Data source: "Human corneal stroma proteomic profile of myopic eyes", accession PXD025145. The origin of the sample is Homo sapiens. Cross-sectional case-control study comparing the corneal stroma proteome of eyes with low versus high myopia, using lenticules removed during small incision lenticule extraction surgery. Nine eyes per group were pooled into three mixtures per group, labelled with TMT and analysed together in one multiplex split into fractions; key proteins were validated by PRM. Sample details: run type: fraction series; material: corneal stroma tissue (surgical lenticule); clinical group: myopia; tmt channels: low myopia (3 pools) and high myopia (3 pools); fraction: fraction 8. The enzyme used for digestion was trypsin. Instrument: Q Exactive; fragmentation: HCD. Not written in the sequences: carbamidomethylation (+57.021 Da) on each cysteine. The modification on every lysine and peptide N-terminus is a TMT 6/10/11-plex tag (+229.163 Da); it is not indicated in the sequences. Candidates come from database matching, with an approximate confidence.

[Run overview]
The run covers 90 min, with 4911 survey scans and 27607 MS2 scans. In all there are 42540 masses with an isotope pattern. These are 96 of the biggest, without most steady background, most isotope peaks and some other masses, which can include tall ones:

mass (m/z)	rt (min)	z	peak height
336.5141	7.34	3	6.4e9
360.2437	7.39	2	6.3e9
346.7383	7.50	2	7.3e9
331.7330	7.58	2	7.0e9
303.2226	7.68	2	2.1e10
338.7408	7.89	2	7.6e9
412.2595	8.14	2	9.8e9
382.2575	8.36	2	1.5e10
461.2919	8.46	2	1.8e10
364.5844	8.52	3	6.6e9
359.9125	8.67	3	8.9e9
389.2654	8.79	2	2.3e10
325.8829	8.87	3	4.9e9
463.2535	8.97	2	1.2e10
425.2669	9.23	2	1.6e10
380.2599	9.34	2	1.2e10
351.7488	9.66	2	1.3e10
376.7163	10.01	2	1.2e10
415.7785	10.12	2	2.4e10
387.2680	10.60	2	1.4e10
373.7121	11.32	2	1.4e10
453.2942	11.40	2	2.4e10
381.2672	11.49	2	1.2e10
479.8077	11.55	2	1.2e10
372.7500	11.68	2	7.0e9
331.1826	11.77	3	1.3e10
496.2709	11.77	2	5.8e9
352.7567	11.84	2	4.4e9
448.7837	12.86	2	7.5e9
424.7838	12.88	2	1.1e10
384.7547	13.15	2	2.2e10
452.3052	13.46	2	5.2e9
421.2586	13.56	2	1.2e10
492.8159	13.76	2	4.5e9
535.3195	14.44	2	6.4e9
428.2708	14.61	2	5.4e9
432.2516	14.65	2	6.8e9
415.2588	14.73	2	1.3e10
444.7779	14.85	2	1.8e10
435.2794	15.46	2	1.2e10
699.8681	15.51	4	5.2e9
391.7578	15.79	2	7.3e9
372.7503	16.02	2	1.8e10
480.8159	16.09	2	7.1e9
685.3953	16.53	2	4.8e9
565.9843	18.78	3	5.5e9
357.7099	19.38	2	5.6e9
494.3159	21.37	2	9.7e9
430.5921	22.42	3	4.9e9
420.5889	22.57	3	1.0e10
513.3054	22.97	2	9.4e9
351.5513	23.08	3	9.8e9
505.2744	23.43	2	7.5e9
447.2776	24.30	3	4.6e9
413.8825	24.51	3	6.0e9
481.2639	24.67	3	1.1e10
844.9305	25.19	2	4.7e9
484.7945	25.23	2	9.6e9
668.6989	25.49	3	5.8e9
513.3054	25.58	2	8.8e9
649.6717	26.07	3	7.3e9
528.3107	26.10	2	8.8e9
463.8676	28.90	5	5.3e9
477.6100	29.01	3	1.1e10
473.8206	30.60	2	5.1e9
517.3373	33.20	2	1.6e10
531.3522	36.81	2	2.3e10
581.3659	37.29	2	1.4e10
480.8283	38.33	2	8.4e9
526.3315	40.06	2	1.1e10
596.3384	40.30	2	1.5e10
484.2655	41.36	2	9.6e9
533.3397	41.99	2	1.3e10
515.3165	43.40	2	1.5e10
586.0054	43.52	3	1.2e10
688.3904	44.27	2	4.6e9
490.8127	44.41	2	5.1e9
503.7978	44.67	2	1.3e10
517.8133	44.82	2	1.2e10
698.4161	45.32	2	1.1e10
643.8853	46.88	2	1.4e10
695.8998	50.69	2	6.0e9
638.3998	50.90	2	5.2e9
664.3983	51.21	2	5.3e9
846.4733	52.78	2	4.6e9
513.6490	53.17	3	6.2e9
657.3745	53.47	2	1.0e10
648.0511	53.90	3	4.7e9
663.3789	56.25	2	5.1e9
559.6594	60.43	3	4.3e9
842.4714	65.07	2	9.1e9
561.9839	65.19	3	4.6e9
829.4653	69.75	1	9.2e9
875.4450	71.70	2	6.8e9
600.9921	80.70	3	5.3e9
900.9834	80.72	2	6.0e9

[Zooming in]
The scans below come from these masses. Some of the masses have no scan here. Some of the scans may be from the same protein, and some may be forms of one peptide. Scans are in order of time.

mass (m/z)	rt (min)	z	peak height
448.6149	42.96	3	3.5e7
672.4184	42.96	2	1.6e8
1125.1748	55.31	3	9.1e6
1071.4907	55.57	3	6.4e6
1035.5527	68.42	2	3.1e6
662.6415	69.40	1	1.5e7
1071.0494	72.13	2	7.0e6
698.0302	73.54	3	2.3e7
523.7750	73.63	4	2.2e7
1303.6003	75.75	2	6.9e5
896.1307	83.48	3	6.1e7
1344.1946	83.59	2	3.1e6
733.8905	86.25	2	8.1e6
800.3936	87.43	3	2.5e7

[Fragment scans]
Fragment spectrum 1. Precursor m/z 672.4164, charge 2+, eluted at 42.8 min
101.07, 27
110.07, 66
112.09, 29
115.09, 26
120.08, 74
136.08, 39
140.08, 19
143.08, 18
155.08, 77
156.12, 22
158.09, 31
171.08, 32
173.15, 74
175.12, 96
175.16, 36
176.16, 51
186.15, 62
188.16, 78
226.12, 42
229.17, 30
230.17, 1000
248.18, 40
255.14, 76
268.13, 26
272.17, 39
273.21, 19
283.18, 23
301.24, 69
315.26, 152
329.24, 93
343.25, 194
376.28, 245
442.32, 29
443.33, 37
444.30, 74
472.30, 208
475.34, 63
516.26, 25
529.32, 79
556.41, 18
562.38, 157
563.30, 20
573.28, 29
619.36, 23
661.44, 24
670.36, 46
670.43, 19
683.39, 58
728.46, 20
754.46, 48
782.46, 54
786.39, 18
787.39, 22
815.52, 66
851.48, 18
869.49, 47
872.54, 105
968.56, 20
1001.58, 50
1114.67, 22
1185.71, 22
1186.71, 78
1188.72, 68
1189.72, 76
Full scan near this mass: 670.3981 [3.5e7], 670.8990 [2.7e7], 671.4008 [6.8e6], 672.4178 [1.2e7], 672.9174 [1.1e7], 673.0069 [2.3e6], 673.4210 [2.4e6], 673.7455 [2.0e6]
Peptide call: LEGPGVSVK (confident, 99%)
Labelled peaks: 376.28: y1+, 475.34: y2+, 562.38: y3+, 661.44: y4+, 815.52: y6+, 872.54: y7+, 1001.58: y8+, 343.25: b1+, 472.30: b2+, 529.32: b3+, 683.39: b5+, 782.46: b6+, 869.49: b7+, 968.56: b8+, 851.48: b7-H2O+, 315.26: a1+, 444.30: a2+, 754.46: a6+, 230.17: tag ion

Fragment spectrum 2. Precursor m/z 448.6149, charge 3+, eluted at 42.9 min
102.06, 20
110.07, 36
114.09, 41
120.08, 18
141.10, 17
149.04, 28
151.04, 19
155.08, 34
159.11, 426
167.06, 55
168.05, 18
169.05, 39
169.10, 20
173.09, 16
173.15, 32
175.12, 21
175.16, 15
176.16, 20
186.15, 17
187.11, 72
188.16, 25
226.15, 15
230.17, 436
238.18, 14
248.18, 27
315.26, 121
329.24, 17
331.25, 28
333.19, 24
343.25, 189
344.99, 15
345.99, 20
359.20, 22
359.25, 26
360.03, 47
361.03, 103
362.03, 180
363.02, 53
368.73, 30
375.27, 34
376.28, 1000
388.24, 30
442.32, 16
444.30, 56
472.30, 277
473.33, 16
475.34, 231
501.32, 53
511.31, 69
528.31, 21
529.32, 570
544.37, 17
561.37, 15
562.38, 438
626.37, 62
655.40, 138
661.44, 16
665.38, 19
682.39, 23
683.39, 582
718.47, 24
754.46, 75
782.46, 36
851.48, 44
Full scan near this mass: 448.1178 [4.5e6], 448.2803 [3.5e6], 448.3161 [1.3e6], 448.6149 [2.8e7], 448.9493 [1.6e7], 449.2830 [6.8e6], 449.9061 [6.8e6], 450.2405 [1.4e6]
The same neutral mass as scan 1, in a different charge state and at about the same time. Recurring here: scan 1's b2+, b3+, b5+, b6+, y1+, y2+, y3+ and y4+.
Peptide call: LEGPGVSVK (confident, 99%)
Labelled peaks: 376.28: y1+, 475.34: y2+, 238.18: y2++, 562.38: y3+, 661.44: y4+, 718.47: y5+, 343.25: b1+, 472.30: b2+, 529.32: b3+, 626.37: b4+, 683.39: b5+, 782.46: b6+, 359.25: y1-NH3+, 544.37: y3-H2O+, 511.31: b3-H2O+, 665.38: b5-H2O+, 851.48: b7-H2O+, 315.26: a1+, 444.30: a2+, 501.32: a3+, 655.40: a5+, 754.46: a6+, 155.08: internal GP, 159.11: internal VS-CO, 169.10: internal VS-H2O, 187.11: internal VS, 102.06: imm E, 230.17: tag ion

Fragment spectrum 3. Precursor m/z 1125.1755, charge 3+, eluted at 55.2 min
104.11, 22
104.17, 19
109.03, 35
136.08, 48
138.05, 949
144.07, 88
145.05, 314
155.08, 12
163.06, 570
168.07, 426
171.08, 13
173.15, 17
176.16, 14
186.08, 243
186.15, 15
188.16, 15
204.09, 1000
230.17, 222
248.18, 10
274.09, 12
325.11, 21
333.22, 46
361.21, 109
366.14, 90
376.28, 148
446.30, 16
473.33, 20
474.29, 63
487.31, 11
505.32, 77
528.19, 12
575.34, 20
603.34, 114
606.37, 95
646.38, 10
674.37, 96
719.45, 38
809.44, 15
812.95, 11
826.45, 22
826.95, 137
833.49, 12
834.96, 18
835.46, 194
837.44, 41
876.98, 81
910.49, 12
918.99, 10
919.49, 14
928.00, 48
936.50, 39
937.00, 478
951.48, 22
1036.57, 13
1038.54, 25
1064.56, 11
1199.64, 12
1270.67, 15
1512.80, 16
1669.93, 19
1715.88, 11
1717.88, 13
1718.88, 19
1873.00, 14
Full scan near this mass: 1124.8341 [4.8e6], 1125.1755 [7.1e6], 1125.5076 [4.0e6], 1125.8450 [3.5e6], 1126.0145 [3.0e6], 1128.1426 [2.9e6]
Peptide call: MLEAYN(HexNAc2Hex8)LTEK with an M+1 precursor (fairly confident, 90%)
Labelled peaks: 376.28: y1+, 505.32: y2+, 606.37: y3+, 719.45: y4+, 833.49: y5+, 361.21: b1+, 474.29: b2+, 603.34: b3+, 674.37: b4+, 837.44: b5+, 951.48: b6+, 1064.56: b7+, 487.31: y2-H2O+, 333.22: a1+, 446.30: a2+, 575.34: a3+, 646.38: a4+, 809.44: a5+, 1036.57: a7+, 138.05: oxonium HexNAc fragment, 144.07: oxonium HexNAc fragment, 168.07: oxonium HexNAc-2H2O, 186.08: oxonium HexNAc-H2O, 204.09: oxonium HexNAc, 366.14: oxonium HexHexNAc, 528.19: oxonium Hex2HexNAc, 835.46: Y0++, 937.00: Y1++, 1038.54: Y2++, 1669.93: Y0+, 1873.00: Y1+, 136.08: imm Y, 230.17: tag ion

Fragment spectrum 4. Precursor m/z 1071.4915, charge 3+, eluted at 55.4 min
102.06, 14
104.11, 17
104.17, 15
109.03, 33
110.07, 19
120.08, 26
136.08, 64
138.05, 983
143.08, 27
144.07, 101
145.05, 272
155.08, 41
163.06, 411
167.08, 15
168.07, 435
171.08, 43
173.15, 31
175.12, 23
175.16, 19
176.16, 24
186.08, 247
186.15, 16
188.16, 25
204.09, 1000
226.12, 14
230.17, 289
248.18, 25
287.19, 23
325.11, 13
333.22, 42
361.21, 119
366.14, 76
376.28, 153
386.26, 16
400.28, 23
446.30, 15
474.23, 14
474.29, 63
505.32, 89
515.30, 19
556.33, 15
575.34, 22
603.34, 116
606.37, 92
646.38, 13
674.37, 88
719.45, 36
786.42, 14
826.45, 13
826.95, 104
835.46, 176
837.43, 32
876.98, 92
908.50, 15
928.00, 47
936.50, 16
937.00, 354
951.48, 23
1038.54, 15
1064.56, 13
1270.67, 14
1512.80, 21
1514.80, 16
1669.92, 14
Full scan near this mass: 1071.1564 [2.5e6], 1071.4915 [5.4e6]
Peptide call: MLEAYN(HexNAc2Hex7)LTEK with an M+2 precursor (fairly confident, 90%)
Labelled peaks: 376.28: y1+, 505.32: y2+, 606.37: y3+, 719.45: y4+, 361.21: b1+, 474.29: b2+, 603.34: b3+, 674.37: b4+, 837.43: b5+, 951.48: b6+, 1064.56: b7+, 333.22: a1+, 446.30: a2+, 575.34: a3+, 646.38: a4+, 138.05: oxonium HexNAc fragment, 144.07: oxonium HexNAc fragment, 168.07: oxonium HexNAc-2H2O, 186.08: oxonium HexNAc-H2O, 204.09: oxonium HexNAc, 366.14: oxonium HexHexNAc, 835.46: Y0++, 937.00: Y1++, 1038.54: Y2++, 1669.92: Y0+, 102.06: imm E, 136.08: imm Y, 230.17: tag ion

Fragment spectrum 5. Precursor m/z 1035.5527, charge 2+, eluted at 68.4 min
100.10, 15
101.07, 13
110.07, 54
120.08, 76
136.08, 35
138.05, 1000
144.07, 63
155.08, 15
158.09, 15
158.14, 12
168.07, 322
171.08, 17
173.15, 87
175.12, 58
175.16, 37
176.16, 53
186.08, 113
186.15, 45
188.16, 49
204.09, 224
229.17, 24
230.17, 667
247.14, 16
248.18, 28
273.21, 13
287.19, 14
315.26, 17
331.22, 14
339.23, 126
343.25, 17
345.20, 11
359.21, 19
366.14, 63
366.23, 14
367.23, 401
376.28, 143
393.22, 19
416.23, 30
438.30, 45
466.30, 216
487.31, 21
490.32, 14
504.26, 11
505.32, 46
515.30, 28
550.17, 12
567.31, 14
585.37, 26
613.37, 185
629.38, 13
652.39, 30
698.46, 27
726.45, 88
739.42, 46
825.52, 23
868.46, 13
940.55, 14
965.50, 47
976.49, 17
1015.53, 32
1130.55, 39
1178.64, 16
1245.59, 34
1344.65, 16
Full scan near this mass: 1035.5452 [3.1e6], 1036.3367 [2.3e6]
Peptide call: HVFIVDDFESFEK (confident, 99%)
Labelled peaks: 376.28: y1+, 505.32: y2+, 652.39: y3+, 739.42: y4+, 868.46: y5+, 1015.53: y6+, 1130.55: y7+, 1245.59: y8+, 1344.65: y9+, 367.23: b1+, 466.30: b2+, 613.37: b3+, 726.45: b4+, 825.52: b5+, 940.55: b6+, 487.31: y2-H2O+, 339.23: a1+, 438.30: a2+, 585.37: a3+, 698.46: a4+, 110.07: imm H, 120.08: imm F, 230.17: tag ion

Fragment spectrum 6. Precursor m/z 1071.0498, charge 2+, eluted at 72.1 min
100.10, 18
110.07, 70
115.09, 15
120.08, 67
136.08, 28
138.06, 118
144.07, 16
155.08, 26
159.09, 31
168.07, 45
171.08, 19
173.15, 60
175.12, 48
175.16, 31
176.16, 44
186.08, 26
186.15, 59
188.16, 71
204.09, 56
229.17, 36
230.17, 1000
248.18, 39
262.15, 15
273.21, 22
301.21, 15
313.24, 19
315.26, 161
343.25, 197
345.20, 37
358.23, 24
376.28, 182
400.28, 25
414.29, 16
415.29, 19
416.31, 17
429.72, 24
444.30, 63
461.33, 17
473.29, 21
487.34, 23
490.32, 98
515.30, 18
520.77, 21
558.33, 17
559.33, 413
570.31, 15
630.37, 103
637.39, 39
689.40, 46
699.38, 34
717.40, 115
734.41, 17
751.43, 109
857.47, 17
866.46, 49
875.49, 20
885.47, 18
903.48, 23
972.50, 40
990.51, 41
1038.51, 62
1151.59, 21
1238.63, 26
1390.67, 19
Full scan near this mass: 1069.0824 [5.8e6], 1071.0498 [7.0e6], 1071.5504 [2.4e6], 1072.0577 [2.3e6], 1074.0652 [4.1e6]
Peptide call: LTDASWSIGDDNFNK (confident, 99%)
Labelled peaks: 376.28: y1+, 490.32: y2+, 637.39: y3+, 751.43: y4+, 866.46: y5+, 1038.51: y7+, 1151.59: y8+, 1238.63: y9+, 343.25: b1+, 444.30: b2+, 559.33: b3+, 630.37: b4+, 717.40: b5+, 903.48: b6+, 990.51: b7+, 1390.67: b11+, 473.29: y2-NH3+, 734.41: y4-NH3+, 699.38: b5-H2O+, 885.47: b6-H2O+, 972.50: b7-H2O+, 315.26: a1+, 416.31: a2+, 689.40: a5+, 120.08: imm F, 159.09: imm W, 230.17: tag ion

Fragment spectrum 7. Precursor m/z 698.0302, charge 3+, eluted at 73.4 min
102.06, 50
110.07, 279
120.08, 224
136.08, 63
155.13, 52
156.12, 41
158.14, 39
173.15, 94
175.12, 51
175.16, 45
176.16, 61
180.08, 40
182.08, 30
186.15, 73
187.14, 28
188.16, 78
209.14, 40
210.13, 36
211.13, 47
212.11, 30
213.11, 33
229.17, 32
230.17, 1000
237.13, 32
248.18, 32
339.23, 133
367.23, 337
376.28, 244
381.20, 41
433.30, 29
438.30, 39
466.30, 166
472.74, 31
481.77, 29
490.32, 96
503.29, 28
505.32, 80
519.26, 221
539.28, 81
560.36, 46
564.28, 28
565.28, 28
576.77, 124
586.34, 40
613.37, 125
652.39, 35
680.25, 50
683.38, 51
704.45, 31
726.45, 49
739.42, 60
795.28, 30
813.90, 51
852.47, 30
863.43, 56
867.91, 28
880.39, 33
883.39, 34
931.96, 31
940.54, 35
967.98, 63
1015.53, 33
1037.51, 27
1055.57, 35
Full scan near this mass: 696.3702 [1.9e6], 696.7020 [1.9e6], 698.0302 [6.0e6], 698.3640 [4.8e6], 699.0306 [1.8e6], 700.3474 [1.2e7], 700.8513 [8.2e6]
Relative to scan 5, this peptide measures about 21.98 Da heavier. Recurring here: that scan's b2+, b3+, b4+, b6+, y1+, y2+, y3+ and y4+. Shifted by that mass: scan 5's y6+ to 1037.51.
Peptide call: HVFIVDDFESFEK, carrying a sodium ion in place of a proton (+21.982 Da) at an undetermined site (fairly confident, 90%)
Labelled peaks: 376.28: y1+, 505.32: y2+, 652.39: y3+, 739.42: y4+, 1037.51: y6+, 519.26: y6++, 576.77: y7++, 813.90: y11++, 863.43: y12++, 367.23: b1+, 466.30: b2+, 613.37: b3+, 726.45: b4+, 940.54: b6+, 1055.57: b7+, 339.23: a1+, 438.30: a2+, 102.06: imm E, 110.07: imm H, 120.08: imm F, 230.17: tag ion

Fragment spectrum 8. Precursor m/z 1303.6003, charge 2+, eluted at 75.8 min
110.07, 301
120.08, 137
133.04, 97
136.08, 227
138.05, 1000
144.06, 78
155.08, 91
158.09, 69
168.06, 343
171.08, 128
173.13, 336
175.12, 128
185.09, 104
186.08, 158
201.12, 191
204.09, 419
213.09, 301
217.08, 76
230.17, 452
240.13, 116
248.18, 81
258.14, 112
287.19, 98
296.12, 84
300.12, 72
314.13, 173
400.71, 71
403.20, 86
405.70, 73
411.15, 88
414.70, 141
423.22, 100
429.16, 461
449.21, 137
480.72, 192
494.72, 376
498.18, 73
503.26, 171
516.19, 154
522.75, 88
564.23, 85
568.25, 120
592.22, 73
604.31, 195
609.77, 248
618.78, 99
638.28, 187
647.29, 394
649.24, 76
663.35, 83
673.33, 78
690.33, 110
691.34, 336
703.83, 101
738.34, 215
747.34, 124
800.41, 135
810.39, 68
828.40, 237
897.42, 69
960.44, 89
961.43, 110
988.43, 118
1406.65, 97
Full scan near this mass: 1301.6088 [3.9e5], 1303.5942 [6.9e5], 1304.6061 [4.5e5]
Peptide call: GSETSHCFTGLSPDTDYGVTVF (fairly confident, 90%)
Labelled peaks: 287.19: b1+, 503.26: b3+, 604.31: b4+, 691.34: b5+, 828.40: b6+, 988.43: b7+, 1406.65: b11+, 703.83: b11++, 747.34: b12++, 961.43: b16++, 673.33: b5-H2O+, 810.39: b6-H2O+, 738.34: b12-H2O++, 663.35: a5+, 800.41: a6+, 960.44: a7+, 240.13: internal GLS-H2O, 258.14: internal GLS, 296.12: internal PDT-H2O, 300.12: internal SPD, 314.13: internal PDT, 429.16: internal PDTD, 592.22: internal PDTDY, 649.24: internal PDTDYG, 110.07: imm H, 120.08: imm F, 133.04: imm C(cam), 136.08: imm Y, 230.17: tag ion

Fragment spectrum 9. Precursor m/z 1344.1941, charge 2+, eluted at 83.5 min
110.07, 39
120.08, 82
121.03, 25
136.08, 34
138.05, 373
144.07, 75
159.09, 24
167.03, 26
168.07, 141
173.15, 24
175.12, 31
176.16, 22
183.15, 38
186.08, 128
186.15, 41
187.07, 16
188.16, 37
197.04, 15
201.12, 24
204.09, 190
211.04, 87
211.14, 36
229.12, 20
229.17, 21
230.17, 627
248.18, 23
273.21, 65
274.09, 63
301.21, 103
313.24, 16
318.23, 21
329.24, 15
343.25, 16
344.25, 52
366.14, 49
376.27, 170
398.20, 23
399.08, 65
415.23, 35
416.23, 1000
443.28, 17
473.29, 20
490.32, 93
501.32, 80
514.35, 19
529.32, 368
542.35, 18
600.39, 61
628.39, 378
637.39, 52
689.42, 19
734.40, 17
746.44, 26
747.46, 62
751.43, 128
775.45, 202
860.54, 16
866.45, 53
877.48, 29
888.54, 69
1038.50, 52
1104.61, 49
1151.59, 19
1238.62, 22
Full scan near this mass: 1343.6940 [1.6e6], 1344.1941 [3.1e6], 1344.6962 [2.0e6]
Peptide call: ADIVFLTDASWSIGDDNFNK with an M+1 precursor (confident, 99%)
Labelled peaks: 376.27: y1+, 490.32: y2+, 637.39: y3+, 751.43: y4+, 866.45: y5+, 1038.50: y7+, 1151.59: y8+, 1238.62: y9+, 301.21: b1+, 416.23: b2+, 529.32: b3+, 628.39: b4+, 775.45: b5+, 888.54: b6+, 1104.61: b8+, 473.29: y2-NH3+, 734.40: y4-NH3+, 273.21: a1+, 501.32: a3+, 600.39: a4+, 747.46: a5+, 860.54: a6+, 187.07: internal DA, 201.12: internal SI, 229.12: internal DI, 120.08: imm F, 159.09: imm W, 230.17: tag ion

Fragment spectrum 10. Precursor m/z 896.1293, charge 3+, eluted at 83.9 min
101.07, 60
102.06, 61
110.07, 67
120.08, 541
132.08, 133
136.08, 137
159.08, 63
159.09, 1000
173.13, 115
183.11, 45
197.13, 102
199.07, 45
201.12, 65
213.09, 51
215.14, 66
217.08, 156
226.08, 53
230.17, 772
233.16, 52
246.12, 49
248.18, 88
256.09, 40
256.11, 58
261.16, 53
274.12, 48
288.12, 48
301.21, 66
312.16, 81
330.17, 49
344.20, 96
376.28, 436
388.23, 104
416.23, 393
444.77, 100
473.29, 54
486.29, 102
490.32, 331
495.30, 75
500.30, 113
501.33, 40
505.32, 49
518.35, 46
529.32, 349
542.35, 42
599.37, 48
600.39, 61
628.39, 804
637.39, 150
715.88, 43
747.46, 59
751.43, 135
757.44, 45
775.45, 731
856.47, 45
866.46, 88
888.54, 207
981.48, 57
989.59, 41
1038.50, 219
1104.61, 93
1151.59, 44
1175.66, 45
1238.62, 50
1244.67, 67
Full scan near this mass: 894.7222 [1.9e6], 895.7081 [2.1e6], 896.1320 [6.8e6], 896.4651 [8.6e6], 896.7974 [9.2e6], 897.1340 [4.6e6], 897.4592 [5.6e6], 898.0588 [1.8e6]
Against scan 6, this peptide measures about 545.28 Da heavier. The peaks in common include that scan's y1+, y2+, y3+, y4+, y5+, y7+, y8+ and y9+. Shifted by that mass: that scan's b1+ to 888.54 (b6+ here), b2+ to 989.59 (b7+ here), b3+ to 1104.61 (b8+ here), b4+ to 1175.66 (b9+ here).
Peptide call: ADIVFLTDASWSIGDDNFNK (confident, 99%)
Labelled peaks: 376.28: y1+, 490.32: y2+, 637.39: y3+, 751.43: y4+, 866.46: y5+, 981.48: y6+, 1038.50: y7+, 1151.59: y8+, 1238.62: y9+, 301.21: b1+, 416.23: b2+, 529.32: b3+, 628.39: b4+, 775.45: b5+, 888.54: b6+, 989.59: b7+, 1104.61: b8+, 1175.66: b9+, 473.29: y2-NH3+, 757.44: b5-H2O+, 1244.67: b10-H2O+, 501.33: a3+, 600.39: a4+, 747.46: a5+, 159.08: internal AS, 173.13: internal SI-CO, 183.11: internal SI-H2O, 197.13: internal LT-H2O, 199.07: internal TD-H2O, 201.12: internal SI, 215.14: internal LT, 217.08: internal TD, 233.16: internal FL-CO, 246.12: internal SW-CO, 256.11: internal SW-H2O, 261.16: internal FL, 274.12: internal SW, 288.12: internal TDA, 312.16: internal LTD-H2O, 330.17: internal LTD, 120.08: imm F, 159.09: imm W, 230.17: tag ion

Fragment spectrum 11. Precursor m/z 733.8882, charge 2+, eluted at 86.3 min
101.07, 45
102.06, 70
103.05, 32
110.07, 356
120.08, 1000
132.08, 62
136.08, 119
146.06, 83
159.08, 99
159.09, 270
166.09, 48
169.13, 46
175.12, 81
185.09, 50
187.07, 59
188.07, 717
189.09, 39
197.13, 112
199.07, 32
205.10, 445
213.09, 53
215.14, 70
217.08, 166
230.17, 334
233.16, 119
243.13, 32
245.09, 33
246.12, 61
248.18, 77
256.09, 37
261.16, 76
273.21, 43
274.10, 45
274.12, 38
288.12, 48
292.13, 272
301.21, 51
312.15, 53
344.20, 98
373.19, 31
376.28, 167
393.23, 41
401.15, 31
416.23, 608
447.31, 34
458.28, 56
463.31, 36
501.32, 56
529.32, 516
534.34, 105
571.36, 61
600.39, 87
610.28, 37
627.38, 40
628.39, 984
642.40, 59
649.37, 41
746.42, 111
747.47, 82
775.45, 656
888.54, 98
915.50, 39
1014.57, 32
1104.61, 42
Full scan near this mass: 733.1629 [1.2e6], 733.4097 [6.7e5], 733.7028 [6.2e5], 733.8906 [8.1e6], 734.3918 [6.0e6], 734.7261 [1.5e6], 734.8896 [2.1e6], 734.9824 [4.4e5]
Against scan 10, the neutral mass is about 1219.60 Da lighter. Shared peaks include that scan's b1+, b2+, b3+, b4+, b5+, b6+ and b8+.
Peptide call: ADIVFLTDASW (confident, 99%)
Labelled peaks: 205.10: y1+, 292.13: y2+, 301.21: b1+, 416.23: b2+, 529.32: b3+, 628.39: b4+, 775.45: b5+, 888.54: b6+, 1104.61: b8+, 274.12: y2-H2O+, 273.21: a1+, 501.32: a3+, 600.39: a4+, 159.08: internal AS, 187.07: internal DA, 189.09: internal TD-CO, 197.13: internal LT-H2O, 199.07: internal TD-H2O, 215.14: internal LT, 217.08: internal TD, 233.16: internal FL-CO, 256.09: internal DAS-H2O, 261.16: internal FL, 274.10: internal DAS, 288.12: internal TDA, 120.08: imm F, 159.09: imm W, 230.17: tag ion

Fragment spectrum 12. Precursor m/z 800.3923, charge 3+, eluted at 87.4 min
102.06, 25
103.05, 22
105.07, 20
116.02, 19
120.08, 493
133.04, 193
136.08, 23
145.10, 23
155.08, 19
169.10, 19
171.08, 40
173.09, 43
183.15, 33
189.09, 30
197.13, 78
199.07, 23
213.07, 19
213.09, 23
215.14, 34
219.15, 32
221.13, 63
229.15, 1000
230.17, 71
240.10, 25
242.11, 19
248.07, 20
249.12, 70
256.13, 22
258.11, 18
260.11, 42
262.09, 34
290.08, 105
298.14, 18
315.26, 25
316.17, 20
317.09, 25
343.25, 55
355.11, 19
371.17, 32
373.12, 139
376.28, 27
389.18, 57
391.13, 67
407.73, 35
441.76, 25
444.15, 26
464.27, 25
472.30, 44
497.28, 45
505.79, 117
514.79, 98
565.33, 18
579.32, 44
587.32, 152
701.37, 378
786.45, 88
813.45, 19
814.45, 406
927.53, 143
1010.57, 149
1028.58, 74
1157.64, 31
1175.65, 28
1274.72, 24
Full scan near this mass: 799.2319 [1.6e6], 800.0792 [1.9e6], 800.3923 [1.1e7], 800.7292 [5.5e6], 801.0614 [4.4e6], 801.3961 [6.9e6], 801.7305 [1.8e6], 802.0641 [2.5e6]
Peptide call: IEDNLITFVCETATSSCPL (confident, 99%)
Labelled peaks: 229.15: y2+, 389.18: y3+, 343.25: b1+, 472.30: b2+, 587.32: b3+, 701.37: b4+, 814.45: b5+, 927.53: b6+, 1028.58: b7+, 1175.65: b8+, 1274.72: b9+, 371.17: y3-H2O+, 1010.57: b7-H2O+, 1157.64: b8-H2O+, 315.26: a1+, 786.45: a5+, 145.10: internal TA-CO, 155.08: internal TA-H2O, 171.08: internal TS-H2O, 173.09: internal TA, 189.09: internal TS, 197.13: internal IT-H2O, 215.14: internal IT, 221.13: internal TF-CO, 248.07: internal SC, 249.12: internal TF, 260.11: internal VC, 262.09: internal CE-CO, 290.08: internal CE, 373.12: internal CET-H2O, 391.13: internal CET, 102.06: imm E, 120.08: imm F, 133.04: imm C(cam), 230.17: tag ion

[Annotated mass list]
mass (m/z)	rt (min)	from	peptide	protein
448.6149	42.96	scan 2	LEGPGVSVK	COL12A1
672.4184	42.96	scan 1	LEGPGVSVK	COL12A1
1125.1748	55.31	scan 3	MLEAYN(HexNAc2Hex8)LTEK with an M+1 precursor	COL12A1
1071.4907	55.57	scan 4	MLEAYN(HexNAc2Hex7)LTEK with an M+2 precursor	COL12A1
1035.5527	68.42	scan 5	HVFIVDDFESFEK	COL12A1
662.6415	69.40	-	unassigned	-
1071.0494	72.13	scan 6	LTDASWSIGDDNFNK	COL12A1
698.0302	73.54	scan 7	HVFIVDDFESFEK with a sodium ion in place of a proton (+21.982 Da) (unlocalised)	COL12A1
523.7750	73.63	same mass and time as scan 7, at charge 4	HVFIVDDFESFEK + a sodium ion in place of a proton (+21.982 Da) (site open)	COL12A1
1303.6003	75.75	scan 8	GSETSHCFTGLSPDTDYGVTVF	COL12A1
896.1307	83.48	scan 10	ADIVFLTDASWSIGDDNFNK	COL12A1
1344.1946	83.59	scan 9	ADIVFLTDASWSIGDDNFNK with an M+1 precursor	COL12A1
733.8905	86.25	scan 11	ADIVFLTDASW	COL12A1
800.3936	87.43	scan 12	IEDNLITFVCETATSSCPL	COL12A1

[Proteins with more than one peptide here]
- Scans 1, 2, 3, 4, 5, 6, 7, 8, 9, 10, 11 and 12: 8 peptides of Collagen alpha-1(XII) chain (COL12A1, Q99715). These scans cover residues 2252-2273, 2279-2287, 2322-2341, 2479-2510 and 2523-2532 of its 3063 residues.